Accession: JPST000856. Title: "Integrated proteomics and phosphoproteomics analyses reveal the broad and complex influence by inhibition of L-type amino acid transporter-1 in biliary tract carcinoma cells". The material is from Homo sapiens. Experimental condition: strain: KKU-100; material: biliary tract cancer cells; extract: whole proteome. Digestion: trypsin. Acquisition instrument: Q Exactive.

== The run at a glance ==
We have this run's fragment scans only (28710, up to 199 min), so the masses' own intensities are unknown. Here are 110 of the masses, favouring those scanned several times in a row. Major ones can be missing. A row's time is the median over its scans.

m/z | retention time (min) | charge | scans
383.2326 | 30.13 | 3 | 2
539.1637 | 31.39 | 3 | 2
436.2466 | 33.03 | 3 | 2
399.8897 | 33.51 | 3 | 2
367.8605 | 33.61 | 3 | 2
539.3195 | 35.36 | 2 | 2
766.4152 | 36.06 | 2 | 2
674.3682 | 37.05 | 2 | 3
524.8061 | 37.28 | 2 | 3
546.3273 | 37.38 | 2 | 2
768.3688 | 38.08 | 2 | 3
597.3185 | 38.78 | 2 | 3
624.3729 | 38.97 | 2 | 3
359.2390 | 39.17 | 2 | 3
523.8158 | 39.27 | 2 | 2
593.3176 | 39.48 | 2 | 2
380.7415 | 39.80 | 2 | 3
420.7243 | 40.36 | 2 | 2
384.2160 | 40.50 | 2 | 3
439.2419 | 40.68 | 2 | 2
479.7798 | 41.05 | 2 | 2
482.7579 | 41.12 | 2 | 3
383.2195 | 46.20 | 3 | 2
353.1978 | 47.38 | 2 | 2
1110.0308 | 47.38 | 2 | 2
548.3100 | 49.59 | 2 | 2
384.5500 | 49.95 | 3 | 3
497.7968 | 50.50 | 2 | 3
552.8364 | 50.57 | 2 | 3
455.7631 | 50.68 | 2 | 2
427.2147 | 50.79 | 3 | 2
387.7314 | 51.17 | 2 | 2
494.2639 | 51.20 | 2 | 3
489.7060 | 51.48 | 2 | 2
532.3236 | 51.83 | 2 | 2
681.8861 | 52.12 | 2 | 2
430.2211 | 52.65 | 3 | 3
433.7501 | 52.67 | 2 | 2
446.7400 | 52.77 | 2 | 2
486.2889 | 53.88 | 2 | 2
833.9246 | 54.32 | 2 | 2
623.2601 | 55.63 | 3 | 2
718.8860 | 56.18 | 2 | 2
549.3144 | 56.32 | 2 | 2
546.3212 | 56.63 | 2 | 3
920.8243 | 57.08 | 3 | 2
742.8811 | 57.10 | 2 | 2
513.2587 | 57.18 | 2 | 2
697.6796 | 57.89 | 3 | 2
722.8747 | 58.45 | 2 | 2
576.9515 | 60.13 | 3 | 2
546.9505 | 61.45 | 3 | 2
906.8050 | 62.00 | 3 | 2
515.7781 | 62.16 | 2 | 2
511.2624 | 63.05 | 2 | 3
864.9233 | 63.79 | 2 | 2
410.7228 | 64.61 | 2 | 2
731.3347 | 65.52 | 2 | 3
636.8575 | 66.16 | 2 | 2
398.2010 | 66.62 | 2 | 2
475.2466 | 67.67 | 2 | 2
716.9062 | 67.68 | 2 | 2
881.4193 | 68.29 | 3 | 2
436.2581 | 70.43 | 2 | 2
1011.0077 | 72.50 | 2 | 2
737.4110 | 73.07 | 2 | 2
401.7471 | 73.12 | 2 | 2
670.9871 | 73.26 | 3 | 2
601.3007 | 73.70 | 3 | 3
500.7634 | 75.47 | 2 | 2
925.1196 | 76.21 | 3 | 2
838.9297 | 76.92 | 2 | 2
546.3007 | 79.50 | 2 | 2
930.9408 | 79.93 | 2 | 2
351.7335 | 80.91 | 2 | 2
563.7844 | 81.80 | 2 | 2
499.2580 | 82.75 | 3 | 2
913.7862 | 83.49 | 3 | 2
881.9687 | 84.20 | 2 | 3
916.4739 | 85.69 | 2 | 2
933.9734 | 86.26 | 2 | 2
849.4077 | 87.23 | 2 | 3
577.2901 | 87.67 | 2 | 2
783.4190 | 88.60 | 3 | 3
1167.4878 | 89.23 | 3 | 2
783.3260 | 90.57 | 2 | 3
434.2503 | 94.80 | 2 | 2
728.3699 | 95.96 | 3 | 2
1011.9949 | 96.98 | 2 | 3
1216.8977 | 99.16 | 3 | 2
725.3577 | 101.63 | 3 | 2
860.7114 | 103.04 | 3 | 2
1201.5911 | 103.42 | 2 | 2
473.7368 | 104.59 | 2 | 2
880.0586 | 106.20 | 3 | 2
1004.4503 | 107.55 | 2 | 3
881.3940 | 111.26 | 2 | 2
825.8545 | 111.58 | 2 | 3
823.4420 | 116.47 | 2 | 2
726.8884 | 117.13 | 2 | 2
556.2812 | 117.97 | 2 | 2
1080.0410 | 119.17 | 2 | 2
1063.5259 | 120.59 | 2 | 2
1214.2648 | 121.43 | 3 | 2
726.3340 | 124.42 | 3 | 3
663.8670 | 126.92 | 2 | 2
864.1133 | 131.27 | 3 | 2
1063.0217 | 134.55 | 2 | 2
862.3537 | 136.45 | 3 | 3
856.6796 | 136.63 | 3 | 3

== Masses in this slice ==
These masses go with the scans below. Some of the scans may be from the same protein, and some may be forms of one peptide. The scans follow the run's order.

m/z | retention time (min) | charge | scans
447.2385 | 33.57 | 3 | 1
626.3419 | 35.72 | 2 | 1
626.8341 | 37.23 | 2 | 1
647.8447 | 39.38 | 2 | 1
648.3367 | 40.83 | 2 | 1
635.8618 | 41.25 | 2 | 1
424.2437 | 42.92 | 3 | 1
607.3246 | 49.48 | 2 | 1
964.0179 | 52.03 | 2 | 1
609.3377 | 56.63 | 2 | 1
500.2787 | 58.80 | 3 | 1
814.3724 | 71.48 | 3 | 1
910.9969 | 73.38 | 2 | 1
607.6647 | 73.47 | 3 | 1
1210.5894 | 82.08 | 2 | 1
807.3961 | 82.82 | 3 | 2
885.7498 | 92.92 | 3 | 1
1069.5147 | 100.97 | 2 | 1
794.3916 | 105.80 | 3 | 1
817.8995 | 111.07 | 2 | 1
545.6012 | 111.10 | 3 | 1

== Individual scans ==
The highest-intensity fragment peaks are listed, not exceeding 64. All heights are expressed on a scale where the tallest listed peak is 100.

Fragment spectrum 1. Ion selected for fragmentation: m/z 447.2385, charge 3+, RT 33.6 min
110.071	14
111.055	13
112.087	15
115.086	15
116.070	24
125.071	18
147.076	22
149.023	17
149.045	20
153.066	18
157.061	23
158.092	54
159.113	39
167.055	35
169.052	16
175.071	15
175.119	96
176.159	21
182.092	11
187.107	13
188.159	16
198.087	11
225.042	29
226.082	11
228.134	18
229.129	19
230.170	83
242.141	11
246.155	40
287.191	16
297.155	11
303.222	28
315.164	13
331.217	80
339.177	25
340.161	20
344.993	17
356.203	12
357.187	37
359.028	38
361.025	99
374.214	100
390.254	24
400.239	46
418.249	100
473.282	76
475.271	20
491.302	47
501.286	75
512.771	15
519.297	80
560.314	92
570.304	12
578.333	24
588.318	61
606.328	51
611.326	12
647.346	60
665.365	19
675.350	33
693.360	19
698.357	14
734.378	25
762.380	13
Matched peaks:
374.21 y3
418.25 b2
175.12 y1
560.31 y5
230.17 cleaved tag
331.22 b1
519.30 b3
473.28 y4
501.29 b3-H2O
588.32 b4-H2O
647.35 y6
158.09 y1-NH3
606.33 b4
491.30 a3
400.24 b2-H2O
246.16 y2
159.11 SV-CO internal
357.19 y3-NH3
675.35 b5-H2O
303.22 a1
734.38 y7
578.33 a4
390.25 a2
157.06 SS-H2O internal
147.08 SS-CO internal
229.13 y2-NH3
693.36 b5
665.37 a5
228.13 VQ internal
175.07 SS internal
112.09 imm R-NH3
762.38 b6-H2O
187.11 SV internal
315.16 SVQ internal
356.20 y3-H2O
297.16 SVQ-H2O internal
Proposed peptide: (tmt)-TSTSSSSVQAR
Probability: 0.99

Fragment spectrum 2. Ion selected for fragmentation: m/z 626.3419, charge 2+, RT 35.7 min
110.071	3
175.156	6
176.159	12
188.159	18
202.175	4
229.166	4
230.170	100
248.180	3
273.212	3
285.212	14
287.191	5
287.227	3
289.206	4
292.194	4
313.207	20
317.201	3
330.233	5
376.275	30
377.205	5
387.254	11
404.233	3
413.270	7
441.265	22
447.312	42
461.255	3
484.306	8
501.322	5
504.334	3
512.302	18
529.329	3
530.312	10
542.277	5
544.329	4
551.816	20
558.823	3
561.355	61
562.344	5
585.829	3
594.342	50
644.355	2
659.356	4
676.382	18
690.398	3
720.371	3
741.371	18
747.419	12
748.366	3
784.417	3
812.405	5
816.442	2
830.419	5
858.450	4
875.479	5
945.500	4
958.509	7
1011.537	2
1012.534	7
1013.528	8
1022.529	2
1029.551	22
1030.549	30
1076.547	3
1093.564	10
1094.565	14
Matched peaks:
230.17 cleaved tag
561.36 y3
594.34 p-CH4SO^2
447.31 y2
376.28 y1
441.27 b2-CH4SO
676.38 y4
741.37 b5-CH4SO
512.30 b3-CH4SO
747.42 y5
812.41 b6-CH4SO
875.48 y6
377.21 b1
858.45 y6-NH3
659.36 y4-NH3
544.33 y3-NH3
Proposed peptide: (tmt)-M(ox)QAN(deam)NAK(tmt)
Probability: 0.60
Could also be: (tmt)-M(ox)QANN(deam)AK(tmt) 0.40

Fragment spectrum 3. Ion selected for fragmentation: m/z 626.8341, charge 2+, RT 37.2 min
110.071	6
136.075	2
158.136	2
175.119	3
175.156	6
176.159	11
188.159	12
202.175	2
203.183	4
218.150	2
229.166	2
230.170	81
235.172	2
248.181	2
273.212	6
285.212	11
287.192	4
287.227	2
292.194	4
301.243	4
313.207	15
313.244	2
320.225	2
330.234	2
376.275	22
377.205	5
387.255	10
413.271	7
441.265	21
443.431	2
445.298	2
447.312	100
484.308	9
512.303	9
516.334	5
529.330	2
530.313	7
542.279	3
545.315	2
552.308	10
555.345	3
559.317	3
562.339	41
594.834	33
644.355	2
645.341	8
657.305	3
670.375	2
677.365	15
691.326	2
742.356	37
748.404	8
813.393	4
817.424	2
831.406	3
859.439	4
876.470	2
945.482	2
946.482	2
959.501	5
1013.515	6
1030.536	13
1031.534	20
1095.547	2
Matched peaks:
447.31 y2
230.17 cleaved tag
562.34 y3
742.36 b5-CH4SO
594.83 p-CH4SO^2
376.28 y1
441.27 b2-CH4SO
677.37 y4
512.30 b3-CH4SO
748.40 y5
377.21 b1
813.39 b6-CH4SO
859.44 y6-NH3
691.33 b4
876.47 y6
545.32 y3-NH3
Proposed peptide: (tmt)-M(ox)QAN(deam)N(deam)AK(tmt)
Probability: 0.99

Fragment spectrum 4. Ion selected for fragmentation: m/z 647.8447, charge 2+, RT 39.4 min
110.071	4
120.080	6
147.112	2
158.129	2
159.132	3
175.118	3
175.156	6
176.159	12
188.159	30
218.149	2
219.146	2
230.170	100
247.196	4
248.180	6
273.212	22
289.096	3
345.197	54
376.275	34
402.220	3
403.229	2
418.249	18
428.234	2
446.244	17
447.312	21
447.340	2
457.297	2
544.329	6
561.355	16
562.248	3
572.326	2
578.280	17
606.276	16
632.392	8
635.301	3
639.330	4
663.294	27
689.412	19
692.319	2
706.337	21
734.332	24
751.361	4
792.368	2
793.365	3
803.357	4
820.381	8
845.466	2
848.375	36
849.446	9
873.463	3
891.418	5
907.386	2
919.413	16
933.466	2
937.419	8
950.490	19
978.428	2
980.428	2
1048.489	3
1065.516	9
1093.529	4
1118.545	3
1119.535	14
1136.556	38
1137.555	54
Matched peaks:
230.17 cleaved tag
345.20 b1
848.38 b6
376.28 y1
663.29 b4
734.33 b5
447.31 y2
706.34 a5
950.49 y7
689.41 y5
418.25 a2
446.24 b2
578.28 a3
606.28 b3
561.36 y3
919.41 b7
849.45 y6
820.38 a6
632.39 y4
544.33 y3-NH3
891.42 a7
639.33 p-NH3^2
289.10 C(cam)GA internal
635.30 a4
933.47 y7-NH3
428.23 b2-H2O
Proposed peptide: (tmt)-DTC(cam)GANAK(tmt)
Probability: 0.99

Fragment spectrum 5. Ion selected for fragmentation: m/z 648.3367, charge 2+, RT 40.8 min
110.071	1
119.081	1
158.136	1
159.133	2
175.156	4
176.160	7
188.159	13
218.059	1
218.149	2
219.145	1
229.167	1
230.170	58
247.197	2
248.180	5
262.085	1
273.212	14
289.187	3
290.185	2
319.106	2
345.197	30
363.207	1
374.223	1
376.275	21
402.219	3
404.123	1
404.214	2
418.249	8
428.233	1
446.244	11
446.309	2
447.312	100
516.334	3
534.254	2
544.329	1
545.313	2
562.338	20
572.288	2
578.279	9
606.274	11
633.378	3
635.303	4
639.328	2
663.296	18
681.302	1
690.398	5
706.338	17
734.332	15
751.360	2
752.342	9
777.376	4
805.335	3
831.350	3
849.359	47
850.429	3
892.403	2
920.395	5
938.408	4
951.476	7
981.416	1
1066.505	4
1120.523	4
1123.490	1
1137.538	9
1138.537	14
Relative to scan 4, the neutral mass is about 0.98 Da heavier. The peaks in common include that scan's b1, b2, b3, b4, b5, y1 and y2. Shifted by that mass: that scan's b6 to 849.36, b7 to 920.40, y3 to 562.34, y4 to 633.38, y5 to 690.40.
Matched peaks:
447.31 y2
230.17 cleaved tag
849.36 b6
345.20 b1
376.28 y1
562.34 y3
663.30 b4
706.34 a5
734.33 b5
606.27 b3
446.24 b2
578.28 a3
418.25 a2
951.48 y7
920.40 b7
690.40 y5
635.30 a4
633.38 y4
831.35 b6-H2O
850.43 y6
545.31 y3-NH3
892.40 a7
639.33 p-H2O^2
319.11 TC(cam)G internal
428.23 b2-H2O
404.12 C(cam)GAN(deam) internal
544.33 y3-H2O
218.06 C(cam)G internal
262.09 TC(cam) internal
Proposed peptide: (tmt)-DTC(cam)GAN(deam)AK(tmt)
Probability: 0.99

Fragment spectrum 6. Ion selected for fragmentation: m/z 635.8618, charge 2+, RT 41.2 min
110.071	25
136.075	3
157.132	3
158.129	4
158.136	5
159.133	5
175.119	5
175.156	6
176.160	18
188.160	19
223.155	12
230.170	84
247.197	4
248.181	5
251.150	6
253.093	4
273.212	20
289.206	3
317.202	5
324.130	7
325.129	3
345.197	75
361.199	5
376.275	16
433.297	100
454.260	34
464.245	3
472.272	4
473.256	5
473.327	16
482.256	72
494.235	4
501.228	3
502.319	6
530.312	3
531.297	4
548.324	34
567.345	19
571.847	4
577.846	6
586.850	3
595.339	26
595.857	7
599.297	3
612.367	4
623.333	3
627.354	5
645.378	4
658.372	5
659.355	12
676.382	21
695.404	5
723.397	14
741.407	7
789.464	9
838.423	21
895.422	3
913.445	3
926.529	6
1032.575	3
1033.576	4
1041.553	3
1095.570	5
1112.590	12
Matched peaks:
433.30 y2
230.17 cleaved tag
345.20 b1
482.26 b2
454.26 a2
595.34 b3
110.07 imm H
676.38 y4
838.42 b5
567.35 a3
376.28 y1
659.36 y4-NH3
223.16 HI-CO internal
789.46 y5
251.15 HI internal
926.53 y6
317.20 a1
658.37 y4-H2O
627.35 p-NH3^2
494.24 HINE internal
464.25 b2-H2O
Proposed peptide: (tmt)-DHINEGK(tmt)
Probability: 0.70
Could also be: another sequence or form 0.30

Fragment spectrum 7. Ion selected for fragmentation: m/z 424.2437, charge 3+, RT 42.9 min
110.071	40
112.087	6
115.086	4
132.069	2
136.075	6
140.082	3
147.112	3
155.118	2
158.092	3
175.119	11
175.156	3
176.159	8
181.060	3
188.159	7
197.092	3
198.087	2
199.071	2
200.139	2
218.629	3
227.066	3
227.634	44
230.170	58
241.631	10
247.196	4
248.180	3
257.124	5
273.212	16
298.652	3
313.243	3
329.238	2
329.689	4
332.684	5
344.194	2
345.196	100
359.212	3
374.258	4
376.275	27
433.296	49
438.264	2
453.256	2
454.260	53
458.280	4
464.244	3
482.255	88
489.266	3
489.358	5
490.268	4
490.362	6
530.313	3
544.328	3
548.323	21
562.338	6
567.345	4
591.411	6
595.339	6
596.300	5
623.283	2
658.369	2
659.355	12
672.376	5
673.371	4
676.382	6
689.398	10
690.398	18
Matched peaks:
345.20 b1
482.26 b2
230.17 cleaved tag
454.26 a2
433.30 y2
110.07 imm H
376.28 y1
241.63 b2^2
562.34 y3
596.30 b3
464.24 b2-H2O
544.33 y3-H2O
298.65 b3^2
Proposed peptide: (tmt)-DHNIEGK(tmt)
Probability: 0.98

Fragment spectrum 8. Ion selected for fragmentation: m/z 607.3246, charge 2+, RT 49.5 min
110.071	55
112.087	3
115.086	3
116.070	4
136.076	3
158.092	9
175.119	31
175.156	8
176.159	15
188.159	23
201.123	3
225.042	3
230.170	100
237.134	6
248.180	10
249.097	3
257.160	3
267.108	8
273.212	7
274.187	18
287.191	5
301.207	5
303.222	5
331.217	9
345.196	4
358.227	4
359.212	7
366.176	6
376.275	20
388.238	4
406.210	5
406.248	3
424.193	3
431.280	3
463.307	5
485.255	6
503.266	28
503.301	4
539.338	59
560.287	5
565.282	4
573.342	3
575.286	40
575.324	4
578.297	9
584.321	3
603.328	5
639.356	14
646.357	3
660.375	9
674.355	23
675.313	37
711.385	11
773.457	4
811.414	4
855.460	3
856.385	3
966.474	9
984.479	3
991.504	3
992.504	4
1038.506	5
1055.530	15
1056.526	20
Matched peaks:
230.17 cleaved tag
539.34 y2
675.31 b5
503.27 b3
376.28 y1
711.39 y4
485.26 b3-H2O
560.29 b4
287.19 b1
388.24 a2
136.08 imm Y
Proposed peptide: (tmt)-GESGDYK(tmt)
Probability: 0.95

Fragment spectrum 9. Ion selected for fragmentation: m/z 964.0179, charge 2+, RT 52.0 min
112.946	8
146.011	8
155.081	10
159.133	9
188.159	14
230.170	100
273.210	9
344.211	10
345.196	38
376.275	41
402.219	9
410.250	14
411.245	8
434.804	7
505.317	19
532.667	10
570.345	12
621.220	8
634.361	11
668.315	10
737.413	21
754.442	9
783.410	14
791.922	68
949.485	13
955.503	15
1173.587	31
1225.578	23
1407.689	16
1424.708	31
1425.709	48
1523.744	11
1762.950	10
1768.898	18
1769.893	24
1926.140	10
Matched peaks:
230.17 cleaved tag
791.92 y12^2
376.28 y1
345.20 b1
1173.59 y8
737.41 b5-NH3
505.32 y2
955.50 p-NH3^2
783.41 y12-NH3^2
410.25 GPVR internal
634.36 y3
402.22 b2
754.44 b5
Proposed peptide: (tmt)-DGPVRPQNAEEEK(tmt)
Probability: 0.99

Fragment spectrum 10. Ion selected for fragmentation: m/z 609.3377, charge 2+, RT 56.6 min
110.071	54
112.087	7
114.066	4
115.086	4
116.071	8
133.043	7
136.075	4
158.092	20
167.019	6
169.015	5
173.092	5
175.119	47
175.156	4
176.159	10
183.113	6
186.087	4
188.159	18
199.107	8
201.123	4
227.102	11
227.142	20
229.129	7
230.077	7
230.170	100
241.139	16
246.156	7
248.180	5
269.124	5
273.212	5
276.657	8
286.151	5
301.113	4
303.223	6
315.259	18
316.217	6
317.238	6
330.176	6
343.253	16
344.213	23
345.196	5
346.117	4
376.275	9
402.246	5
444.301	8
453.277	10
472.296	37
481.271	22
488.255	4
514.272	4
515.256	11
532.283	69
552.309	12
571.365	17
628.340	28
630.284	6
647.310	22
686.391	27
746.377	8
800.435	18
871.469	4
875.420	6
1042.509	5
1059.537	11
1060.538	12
Matched peaks:
230.17 cleaved tag
532.28 y5
175.12 y1
472.30 b2
686.39 b4
647.31 y6
158.09 y1-NH3
315.26 a1
800.44 b5
571.37 b3
343.25 b1
515.26 y5-NH3
746.38 y7
444.30 a2
229.13 y2-NH3
112.09 imm R-NH3
230.08 N(deam)N internal
246.16 y2
630.28 y6-NH3
875.42 y8
330.18 y3-NH3
173.09 AT internal
186.09 NA internal
301.11 N(deam)NA internal
871.47 b6
514.27 y5-H2O
Proposed peptide: (tmt)-IEVN(deam)NATAR
Probability: 0.99

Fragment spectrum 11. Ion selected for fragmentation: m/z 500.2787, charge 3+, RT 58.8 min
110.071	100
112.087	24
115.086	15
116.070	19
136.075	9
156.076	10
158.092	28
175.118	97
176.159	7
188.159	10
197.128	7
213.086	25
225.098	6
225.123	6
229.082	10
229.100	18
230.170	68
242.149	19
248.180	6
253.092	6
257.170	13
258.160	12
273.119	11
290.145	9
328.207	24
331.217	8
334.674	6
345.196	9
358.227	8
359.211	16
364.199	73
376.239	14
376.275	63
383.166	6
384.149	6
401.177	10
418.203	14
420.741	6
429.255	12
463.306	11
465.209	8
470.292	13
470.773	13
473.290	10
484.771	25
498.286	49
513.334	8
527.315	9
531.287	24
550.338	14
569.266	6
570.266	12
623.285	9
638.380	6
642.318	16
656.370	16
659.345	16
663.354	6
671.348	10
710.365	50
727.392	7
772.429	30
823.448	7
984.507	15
Matched peaks:
175.12 y1
364.20 b4^2
230.17 cleaved tag
710.37 b4-NH3
498.29 b2-NH3
772.43 y6
158.09 y1-NH3
213.09 PD internal
484.77 b6^2
531.29 y4
112.09 imm R-NH3
242.15 LQ internal
659.35 y5
642.32 y5-NH3
359.21 b1
984.51 y8
418.20 y3
258.16 b2^2
273.12 y2-NH3
401.18 y3-NH3
290.15 y2
331.22 a1
727.39 b4
823.45 b5-NH3
420.74 b5^2
Proposed peptide: (tmt)-ERPDLQLQDR
Probability: 0.99

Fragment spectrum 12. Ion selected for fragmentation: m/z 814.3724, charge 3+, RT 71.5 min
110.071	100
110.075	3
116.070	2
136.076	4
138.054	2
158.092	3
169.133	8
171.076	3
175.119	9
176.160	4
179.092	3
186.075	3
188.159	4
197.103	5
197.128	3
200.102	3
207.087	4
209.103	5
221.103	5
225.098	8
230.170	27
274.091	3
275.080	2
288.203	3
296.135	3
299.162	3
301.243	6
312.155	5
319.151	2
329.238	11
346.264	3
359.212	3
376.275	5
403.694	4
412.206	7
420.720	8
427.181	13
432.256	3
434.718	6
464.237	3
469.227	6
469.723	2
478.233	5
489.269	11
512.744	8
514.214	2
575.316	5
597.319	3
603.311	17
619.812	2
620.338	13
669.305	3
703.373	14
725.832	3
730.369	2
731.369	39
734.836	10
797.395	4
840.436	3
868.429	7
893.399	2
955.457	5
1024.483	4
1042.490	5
Matched peaks:
110.07 imm H
731.37 b4
230.17 cleaved tag
603.31 b3
703.37 a4
427.18 PVDD internal
329.24 b1
489.27 b2
734.84 b11^2
169.13 PV-CO internal
512.74 b7-H2O^2
225.10 HS internal
868.43 b5
434.72 b5^2
469.23 b6-H2O^2
301.24 a1
478.23 b6^2
955.46 b6
575.32 a3
209.10 HA internal
312.16 PVD internal
197.10 HS-CO internal
1042.49 b7
207.09 HS-H2O internal
1024.48 b7-H2O
200.10 AQ internal
840.44 a5
296.14 SHA internal
197.13 PV internal
669.31 PVDDIE internal
725.83 b11-H2O^2
469.72 b6-NH3^2
619.81 b9^2
275.08 C(cam)N internal
Proposed peptide: (tmt)-VC(cam)NQHSSPVDDIESHAQTST
Probability: 0.90

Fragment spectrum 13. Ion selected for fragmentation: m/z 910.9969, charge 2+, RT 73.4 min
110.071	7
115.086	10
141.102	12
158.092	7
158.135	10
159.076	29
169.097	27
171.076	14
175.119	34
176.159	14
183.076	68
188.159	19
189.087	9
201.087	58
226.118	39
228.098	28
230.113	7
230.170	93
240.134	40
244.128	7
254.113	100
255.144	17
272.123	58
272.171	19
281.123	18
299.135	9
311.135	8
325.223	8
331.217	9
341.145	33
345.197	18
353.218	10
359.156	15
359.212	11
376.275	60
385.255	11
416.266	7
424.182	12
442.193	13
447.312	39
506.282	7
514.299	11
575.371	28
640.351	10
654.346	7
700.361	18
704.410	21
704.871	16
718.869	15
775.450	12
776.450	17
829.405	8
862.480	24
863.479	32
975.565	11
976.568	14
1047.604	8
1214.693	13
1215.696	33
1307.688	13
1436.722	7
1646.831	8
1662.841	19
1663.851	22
Matched peaks:
230.17 cleaved tag
175.12 y1
272.17 y2
700.36 y6
255.14 y2-NH3
718.87 b8^2
1307.69 b7
359.21 b1
385.26 y3
514.30 y4
331.22 a1
829.41 y7
506.28 b2
1436.72 b8
654.35 b7^2
158.09 y1-NH3
Proposed peptide: (tmt)-EFK(tmt)EEGEEIPR
Probability: 0.99

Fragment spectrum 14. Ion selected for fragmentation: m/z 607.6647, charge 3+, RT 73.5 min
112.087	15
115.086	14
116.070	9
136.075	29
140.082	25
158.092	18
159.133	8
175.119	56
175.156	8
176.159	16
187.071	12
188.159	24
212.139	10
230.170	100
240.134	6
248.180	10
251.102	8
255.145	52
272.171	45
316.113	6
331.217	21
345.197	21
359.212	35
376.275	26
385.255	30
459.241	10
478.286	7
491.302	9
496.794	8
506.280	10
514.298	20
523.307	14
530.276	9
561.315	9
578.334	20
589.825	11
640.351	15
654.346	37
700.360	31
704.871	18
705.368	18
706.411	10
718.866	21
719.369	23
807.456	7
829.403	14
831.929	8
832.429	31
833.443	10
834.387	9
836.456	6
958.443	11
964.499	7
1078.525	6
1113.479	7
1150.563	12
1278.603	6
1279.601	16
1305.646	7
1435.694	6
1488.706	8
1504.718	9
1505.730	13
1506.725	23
The same neutral mass as scan 13, at another charge and at about the same time. The peaks in common include scan 13's b7^2, b8^2, y1, y2, y3, y4, y6 and y7.
Matched peaks:
230.17 cleaved tag
175.12 y1
255.15 y2-NH3
272.17 y2
654.35 b7^2
359.21 b1
700.36 y6
385.26 y3
719.37 b8^2 M+1
331.22 a1
718.87 b8^2
514.30 y4
158.09 y1-NH3
112.09 imm R-NH3
829.40 y7
958.44 y8
589.83 b6^2
506.28 b2
561.32 b5^2
496.79 b4^2
478.29 a2
316.11 EEG internal
Proposed peptide: (tmt)-EFK(tmt)EEGEEIPR
Probability: 0.99

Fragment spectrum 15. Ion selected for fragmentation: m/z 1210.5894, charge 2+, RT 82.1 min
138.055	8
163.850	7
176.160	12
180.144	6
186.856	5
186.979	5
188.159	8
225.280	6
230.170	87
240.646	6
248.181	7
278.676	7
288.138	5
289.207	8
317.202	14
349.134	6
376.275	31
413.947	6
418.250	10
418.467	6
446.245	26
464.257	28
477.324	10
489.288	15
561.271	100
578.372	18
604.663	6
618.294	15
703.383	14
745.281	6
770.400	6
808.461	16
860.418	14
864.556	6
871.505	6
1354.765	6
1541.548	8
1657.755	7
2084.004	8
Matched peaks:
561.27 b3
230.17 cleaved tag
376.28 y1
446.25 b2
578.37 y3
808.46 y5
618.29 b4
317.20 b1
860.42 b6
418.25 a2
477.32 y2
289.21 a1
Proposed peptide: (tmt)-SEN(deam)GLEFTSSGSAN(deam)TETTK(tmt)
Probability: 0.98

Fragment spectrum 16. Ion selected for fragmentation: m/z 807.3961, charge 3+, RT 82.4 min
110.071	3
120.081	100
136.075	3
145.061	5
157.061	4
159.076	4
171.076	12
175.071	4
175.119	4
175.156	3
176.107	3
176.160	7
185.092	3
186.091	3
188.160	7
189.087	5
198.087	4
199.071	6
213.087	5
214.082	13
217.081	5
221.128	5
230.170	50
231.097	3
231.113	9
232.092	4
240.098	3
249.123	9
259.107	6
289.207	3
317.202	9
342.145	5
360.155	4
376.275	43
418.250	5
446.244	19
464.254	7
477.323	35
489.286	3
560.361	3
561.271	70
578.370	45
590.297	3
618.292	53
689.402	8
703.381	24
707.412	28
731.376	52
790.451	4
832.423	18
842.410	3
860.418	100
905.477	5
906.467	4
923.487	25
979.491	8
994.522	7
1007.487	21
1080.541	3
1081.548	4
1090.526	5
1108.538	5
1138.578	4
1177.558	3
Same neutral mass as scan 15, in a different charge state and at about the same time. The peaks in common include scan 15's b1, b2, b3, b4, b6, y1, y2 and y3.
Matched peaks:
860.42 b6
120.08 imm F
561.27 b3
618.29 b4
731.38 b5
230.17 cleaved tag
578.37 y3
376.28 y1
477.32 y2
707.41 y4
923.49 y6
703.38 a5
1007.49 b7
446.24 b2
832.42 a6
214.08 SSG-H2O internal
171.08 TS-H2O internal
317.20 b1
231.11 FT-H2O internal
249.12 FT internal
979.49 a7
689.40 y4-H2O
994.52 y7
199.07 N(deam)T-H2O internal
1090.53 b8-H2O
1108.54 b8
217.08 N(deam)T internal
418.25 a2
221.13 FT-CO internal
145.06 SG internal
905.48 y6-H2O
213.09 TE-H2O internal
189.09 TS internal
1138.58 y9
906.47 y6-NH3
157.06 SS-H2O internal
1081.55 y8
159.08 SA internal
232.09 SSG internal
175.07 SS internal
790.45 y5-H2O
1080.54 a8
842.41 b6-H2O
560.36 y3-H2O
590.30 a4
1177.56 b9-H2O
231.10 TE internal
289.21 a1
Proposed peptide: (tmt)-SEN(deam)GLEFTSSGSAN(deam)TETTK(tmt)
Probability: 0.99

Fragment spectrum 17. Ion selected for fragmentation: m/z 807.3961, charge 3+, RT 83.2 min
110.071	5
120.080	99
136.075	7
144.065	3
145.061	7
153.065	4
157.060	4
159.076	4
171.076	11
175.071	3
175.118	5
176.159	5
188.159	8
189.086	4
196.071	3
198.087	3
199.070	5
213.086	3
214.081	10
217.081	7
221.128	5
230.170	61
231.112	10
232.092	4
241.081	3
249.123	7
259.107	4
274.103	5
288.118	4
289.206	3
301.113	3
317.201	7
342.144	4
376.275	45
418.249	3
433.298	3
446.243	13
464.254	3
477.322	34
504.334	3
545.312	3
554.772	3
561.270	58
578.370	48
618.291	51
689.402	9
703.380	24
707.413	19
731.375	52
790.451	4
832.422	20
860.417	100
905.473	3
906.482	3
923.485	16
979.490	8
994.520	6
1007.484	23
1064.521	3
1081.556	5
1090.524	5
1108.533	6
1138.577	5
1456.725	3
The same precursor as scan 16. The peaks in common include that scan's y1, y2, y3, y4, y6, y7, y8 and y9.
Matched peaks:
860.42 b6
120.08 imm F
230.17 cleaved tag
561.27 b3
731.38 b5
618.29 b4
578.37 y3
376.28 y1
477.32 y2
703.38 a5
1007.48 b7
832.42 a6
707.41 y4
923.49 y6
446.24 b2
171.08 TS-H2O internal
231.11 FT-H2O internal
214.08 SSG-H2O internal
689.40 y4-H2O
979.49 a7
317.20 b1
217.08 N(deam)T internal
249.12 FT internal
145.06 SG internal
1108.53 b8
994.52 y7
274.10 SAN(deam) internal
1138.58 y9
1090.52 b8-H2O
199.07 N(deam)T-H2O internal
1081.56 y8
221.13 FT-CO internal
288.12 AN(deam)T internal
157.06 SS-H2O internal
189.09 TS internal
159.08 SA internal
790.45 y5-H2O
232.09 SSG internal
175.07 SS internal
418.25 a2
289.21 a1
1064.52 y8-NH3
906.48 y6-H2O M+1
905.47 y6-H2O
Proposed peptide: (tmt)-SEN(deam)GLEFTSSGSAN(deam)TETTK(tmt)
Probability: 0.99

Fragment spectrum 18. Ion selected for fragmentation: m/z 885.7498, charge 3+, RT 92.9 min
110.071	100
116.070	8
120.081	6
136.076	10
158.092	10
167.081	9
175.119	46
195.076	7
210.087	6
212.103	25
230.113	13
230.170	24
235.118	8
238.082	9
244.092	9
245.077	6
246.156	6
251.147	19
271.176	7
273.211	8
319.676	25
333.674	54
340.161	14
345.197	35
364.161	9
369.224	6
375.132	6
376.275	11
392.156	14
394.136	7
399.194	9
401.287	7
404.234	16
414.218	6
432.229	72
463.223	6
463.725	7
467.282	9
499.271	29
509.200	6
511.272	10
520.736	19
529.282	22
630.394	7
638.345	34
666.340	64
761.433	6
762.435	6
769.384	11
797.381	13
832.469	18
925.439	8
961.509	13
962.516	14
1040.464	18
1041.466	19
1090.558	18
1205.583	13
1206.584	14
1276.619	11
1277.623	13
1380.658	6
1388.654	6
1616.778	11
Matched peaks:
110.07 imm H
432.23 b2
666.34 b4
333.67 b4^2
175.12 y1
345.20 b1
638.35 a4
212.10 PN internal
230.17 cleaved tag
529.28 b3
1041.47 b7 M+1
520.74 b7^2
1090.56 y9
832.47 y7
1040.46 b7
404.23 a2
340.16 PNQ internal
1206.58 y10 M+1
962.52 y8 M+1
1277.62 y11 M+1
961.51 y8
797.38 b5
1205.58 y10
230.11 TQ internal
769.38 a5
1276.62 y11
511.27 b3-H2O
158.09 y1-NH3
399.19 b5^2
244.09 QD internal
925.44 b6
235.12 PH internal
271.18 y2-NH3
401.29 y3
463.73 b6^2 M+1
630.39 y5
375.13 MQD internal
463.22 b6^2
245.08 DE internal
414.22 b2-H2O
761.43 y6
Proposed peptide: (tmt)-DSPHMQDPNQADEEAMTQIIR
Probability: 0.99

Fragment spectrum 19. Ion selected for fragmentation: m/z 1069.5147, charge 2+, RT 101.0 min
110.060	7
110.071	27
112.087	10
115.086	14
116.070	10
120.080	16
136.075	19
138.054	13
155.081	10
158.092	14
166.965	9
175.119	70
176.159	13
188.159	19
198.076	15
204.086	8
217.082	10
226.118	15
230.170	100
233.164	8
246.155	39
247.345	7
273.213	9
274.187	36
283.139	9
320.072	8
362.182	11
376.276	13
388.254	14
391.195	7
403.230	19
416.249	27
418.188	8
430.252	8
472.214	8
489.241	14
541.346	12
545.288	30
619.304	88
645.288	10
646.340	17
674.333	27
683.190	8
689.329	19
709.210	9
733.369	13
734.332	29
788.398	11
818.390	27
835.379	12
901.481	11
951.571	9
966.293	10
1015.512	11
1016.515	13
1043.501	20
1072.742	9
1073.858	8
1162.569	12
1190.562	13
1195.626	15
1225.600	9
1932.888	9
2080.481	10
Matched peaks:
230.17 cleaved tag
619.30 y5
175.12 y1
274.19 y2
545.29 b2
734.33 y6
674.33 b3
416.25 b1
818.39 b5
1043.50 b7
689.33 y12^2
403.23 y3
646.34 a3
120.08 imm F
226.12 PQ internal
388.25 a1
158.09 y1-NH3
1190.56 b8
835.38 y7
1162.57 a8
112.09 imm R-NH3
217.08 ES internal
155.08 GP internal
283.14 GPQ internal
Proposed peptide: (tmt)-WEESGPQFITN(deam)SEEVR
Probability: 0.99

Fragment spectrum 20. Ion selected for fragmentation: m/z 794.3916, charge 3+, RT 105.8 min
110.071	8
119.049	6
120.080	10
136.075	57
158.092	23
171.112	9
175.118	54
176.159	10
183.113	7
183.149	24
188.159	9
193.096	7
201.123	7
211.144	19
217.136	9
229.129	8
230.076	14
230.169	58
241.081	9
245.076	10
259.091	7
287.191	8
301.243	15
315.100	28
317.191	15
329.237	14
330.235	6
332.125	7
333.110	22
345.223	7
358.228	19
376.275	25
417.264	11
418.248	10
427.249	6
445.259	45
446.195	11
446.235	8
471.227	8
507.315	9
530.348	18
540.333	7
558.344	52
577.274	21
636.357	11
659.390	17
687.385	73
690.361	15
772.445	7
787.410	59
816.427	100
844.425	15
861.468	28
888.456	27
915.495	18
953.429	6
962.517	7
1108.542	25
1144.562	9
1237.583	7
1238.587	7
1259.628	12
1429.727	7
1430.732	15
Matched peaks:
816.43 b6
687.39 b5
787.41 y7
230.17 cleaved tag
136.08 imm Y
175.12 y1
558.34 b4
445.26 b3
888.46 y8
1108.54 y10
183.15 PL-CO internal
158.09 y1-NH3
577.27 y5
211.14 PL internal
358.23 b2
530.35 a4
915.50 b7
659.39 a5
317.19 y3
690.36 y6
230.08 ND internal
417.26 a3
245.08 DE internal
241.08 EE-H2O internal
1144.56 b9
446.24 y4
287.19 b1
229.13 y2-NH3
471.23 PLME internal
1238.59 y11 M+1
183.11 SL-H2O internal
332.13 MEA internal
259.09 EE internal
201.12 SL internal
1237.58 y11
540.33 b4-H2O
330.24 a2
427.25 b3-H2O
Proposed peptide: (tmt)-GASLEEVNDEGYTPLMEAAR
Probability: 0.99

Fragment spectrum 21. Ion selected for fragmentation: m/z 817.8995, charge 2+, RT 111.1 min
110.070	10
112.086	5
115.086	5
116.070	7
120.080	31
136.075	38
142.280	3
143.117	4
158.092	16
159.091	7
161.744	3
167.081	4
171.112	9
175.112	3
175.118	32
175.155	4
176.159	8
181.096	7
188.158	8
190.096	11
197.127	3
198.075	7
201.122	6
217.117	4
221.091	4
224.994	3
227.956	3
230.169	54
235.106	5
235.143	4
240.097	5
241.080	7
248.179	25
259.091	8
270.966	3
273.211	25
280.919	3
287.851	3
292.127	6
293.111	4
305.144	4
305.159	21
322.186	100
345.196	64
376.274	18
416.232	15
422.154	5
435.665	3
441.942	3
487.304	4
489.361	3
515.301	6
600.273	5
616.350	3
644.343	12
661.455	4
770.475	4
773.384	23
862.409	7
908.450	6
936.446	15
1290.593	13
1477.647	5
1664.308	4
Matched peaks:
322.19 y2
345.20 b1
230.17 cleaved tag
136.08 imm Y
175.12 y1
120.08 imm F
773.38 b5
305.16 y2-NH3
158.09 y1-NH3
416.23 b2
936.45 b6
1290.59 y10
644.34 b4
171.11 AV internal
259.09 EE internal
862.41 y6
241.08 EE-H2O internal
908.45 a6
515.30 b3
112.09 imm R-NH3
422.15 EEY internal
600.27 y4
487.30 a3
143.12 AV-CO internal
293.11 EY internal
616.35 a4
Proposed peptide: (tmt)-N(deam)AVEEYVYDFR
Probability: 0.99

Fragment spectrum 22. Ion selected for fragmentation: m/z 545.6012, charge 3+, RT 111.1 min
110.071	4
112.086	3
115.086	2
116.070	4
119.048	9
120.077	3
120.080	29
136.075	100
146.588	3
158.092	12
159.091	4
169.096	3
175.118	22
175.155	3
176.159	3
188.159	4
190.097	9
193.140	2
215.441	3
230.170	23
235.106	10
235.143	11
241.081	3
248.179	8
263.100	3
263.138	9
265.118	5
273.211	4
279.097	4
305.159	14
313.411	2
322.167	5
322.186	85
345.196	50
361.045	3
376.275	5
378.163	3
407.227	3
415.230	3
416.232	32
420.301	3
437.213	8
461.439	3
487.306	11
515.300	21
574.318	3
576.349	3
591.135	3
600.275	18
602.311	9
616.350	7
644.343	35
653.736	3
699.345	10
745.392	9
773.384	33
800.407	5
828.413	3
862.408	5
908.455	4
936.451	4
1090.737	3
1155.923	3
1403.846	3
Same neutral mass as scan 21, at another charge and at about the same time. Recurring here: scan 21's b3, b4, b5, b6, y1, y2, y4 and y6.
Matched peaks:
136.08 imm Y
322.19 y2
345.20 b1
644.34 b4
773.38 b5
416.23 b2
120.08 imm F
230.17 cleaved tag
175.12 y1
515.30 b3
600.28 y4
305.16 y2-NH3
158.09 y1-NH3
235.14 YV-CO internal
487.31 a3
699.35 y5
235.11 DF-CO internal
745.39 a5
263.14 YV internal
437.21 y3
616.35 a4
862.41 y6
908.46 a6
936.45 b6
279.10 YD internal
112.09 imm R-NH3
378.16 VYD internal
263.10 DF internal
Proposed peptide: (tmt)-N(deam)AVEEYVYDFR
Probability: 0.99

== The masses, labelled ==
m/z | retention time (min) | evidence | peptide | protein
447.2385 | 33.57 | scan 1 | (tmt)-TSTSSSSVQAR | ACIN1
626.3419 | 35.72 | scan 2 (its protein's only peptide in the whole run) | (tmt)-M(ox)QAN(deam)NAK(tmt) (site uncertain) | RPL29 (rests on one peptide)
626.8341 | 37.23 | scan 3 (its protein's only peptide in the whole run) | (tmt)-M(ox)QAN(deam)N(deam)AK(tmt) | RPL29 (rests on one peptide)
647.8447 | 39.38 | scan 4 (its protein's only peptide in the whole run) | (tmt)-DTC(cam)GANAK(tmt) | BANF1 (rests on one peptide)
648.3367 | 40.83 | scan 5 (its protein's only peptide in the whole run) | (tmt)-DTC(cam)GAN(deam)AK(tmt) | BANF1 (rests on one peptide)
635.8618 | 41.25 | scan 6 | (tmt)-DHINEGK(tmt) (uncertain) | -
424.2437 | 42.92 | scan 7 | (tmt)-DHNIEGK(tmt) | PLAA
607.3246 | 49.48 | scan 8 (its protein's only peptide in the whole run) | (tmt)-GESGDYK(tmt) | C1QB (rests on one peptide)
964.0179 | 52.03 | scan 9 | (tmt)-DGPVRPQNAEEEK(tmt) | SLC39A7
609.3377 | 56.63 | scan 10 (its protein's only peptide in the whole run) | (tmt)-IEVN(deam)NATAR | RBFOX1 (or a close relative) (rests on one peptide)
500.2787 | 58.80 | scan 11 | (tmt)-ERPDLQLQDR | GTF3C1
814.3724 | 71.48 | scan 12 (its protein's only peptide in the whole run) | (tmt)-VC(cam)NQHSSPVDDIESHAQTST | PITPNC1 (rests on one peptide)
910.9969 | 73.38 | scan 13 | (tmt)-EFK(tmt)EEGEEIPR | ACIN1
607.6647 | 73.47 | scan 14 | (tmt)-EFK(tmt)EEGEEIPR | ACIN1
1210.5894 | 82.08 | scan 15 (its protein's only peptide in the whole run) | (tmt)-SEN(deam)GLEFTSSGSAN(deam)TETTK(tmt) | VDAC1 (rests on one peptide)
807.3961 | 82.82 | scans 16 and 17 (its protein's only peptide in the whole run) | (tmt)-SEN(deam)GLEFTSSGSAN(deam)TETTK(tmt) | VDAC1 (rests on one peptide)
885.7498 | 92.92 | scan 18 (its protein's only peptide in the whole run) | (tmt)-DSPHMQDPNQADEEAMTQIIR | NFYA (rests on one peptide)
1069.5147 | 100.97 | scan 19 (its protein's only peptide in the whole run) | (tmt)-WEESGPQFITN(deam)SEEVR | MAD2L1 (rests on one peptide)
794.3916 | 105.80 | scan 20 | (tmt)-GASLEEVNDEGYTPLMEAAR | ANKRD17
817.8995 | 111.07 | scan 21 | (tmt)-N(deam)AVEEYVYDFR | HSPA4L
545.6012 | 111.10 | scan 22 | (tmt)-N(deam)AVEEYVYDFR | HSPA4L

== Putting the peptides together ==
- Scans 1, 13 and 14: 2 peptides of Apoptotic chromatin condensation inducer in the nucleus (ACIN1, Q9UKV3). These scans cover residues 303-313 and 697-707 of its 1341 residues.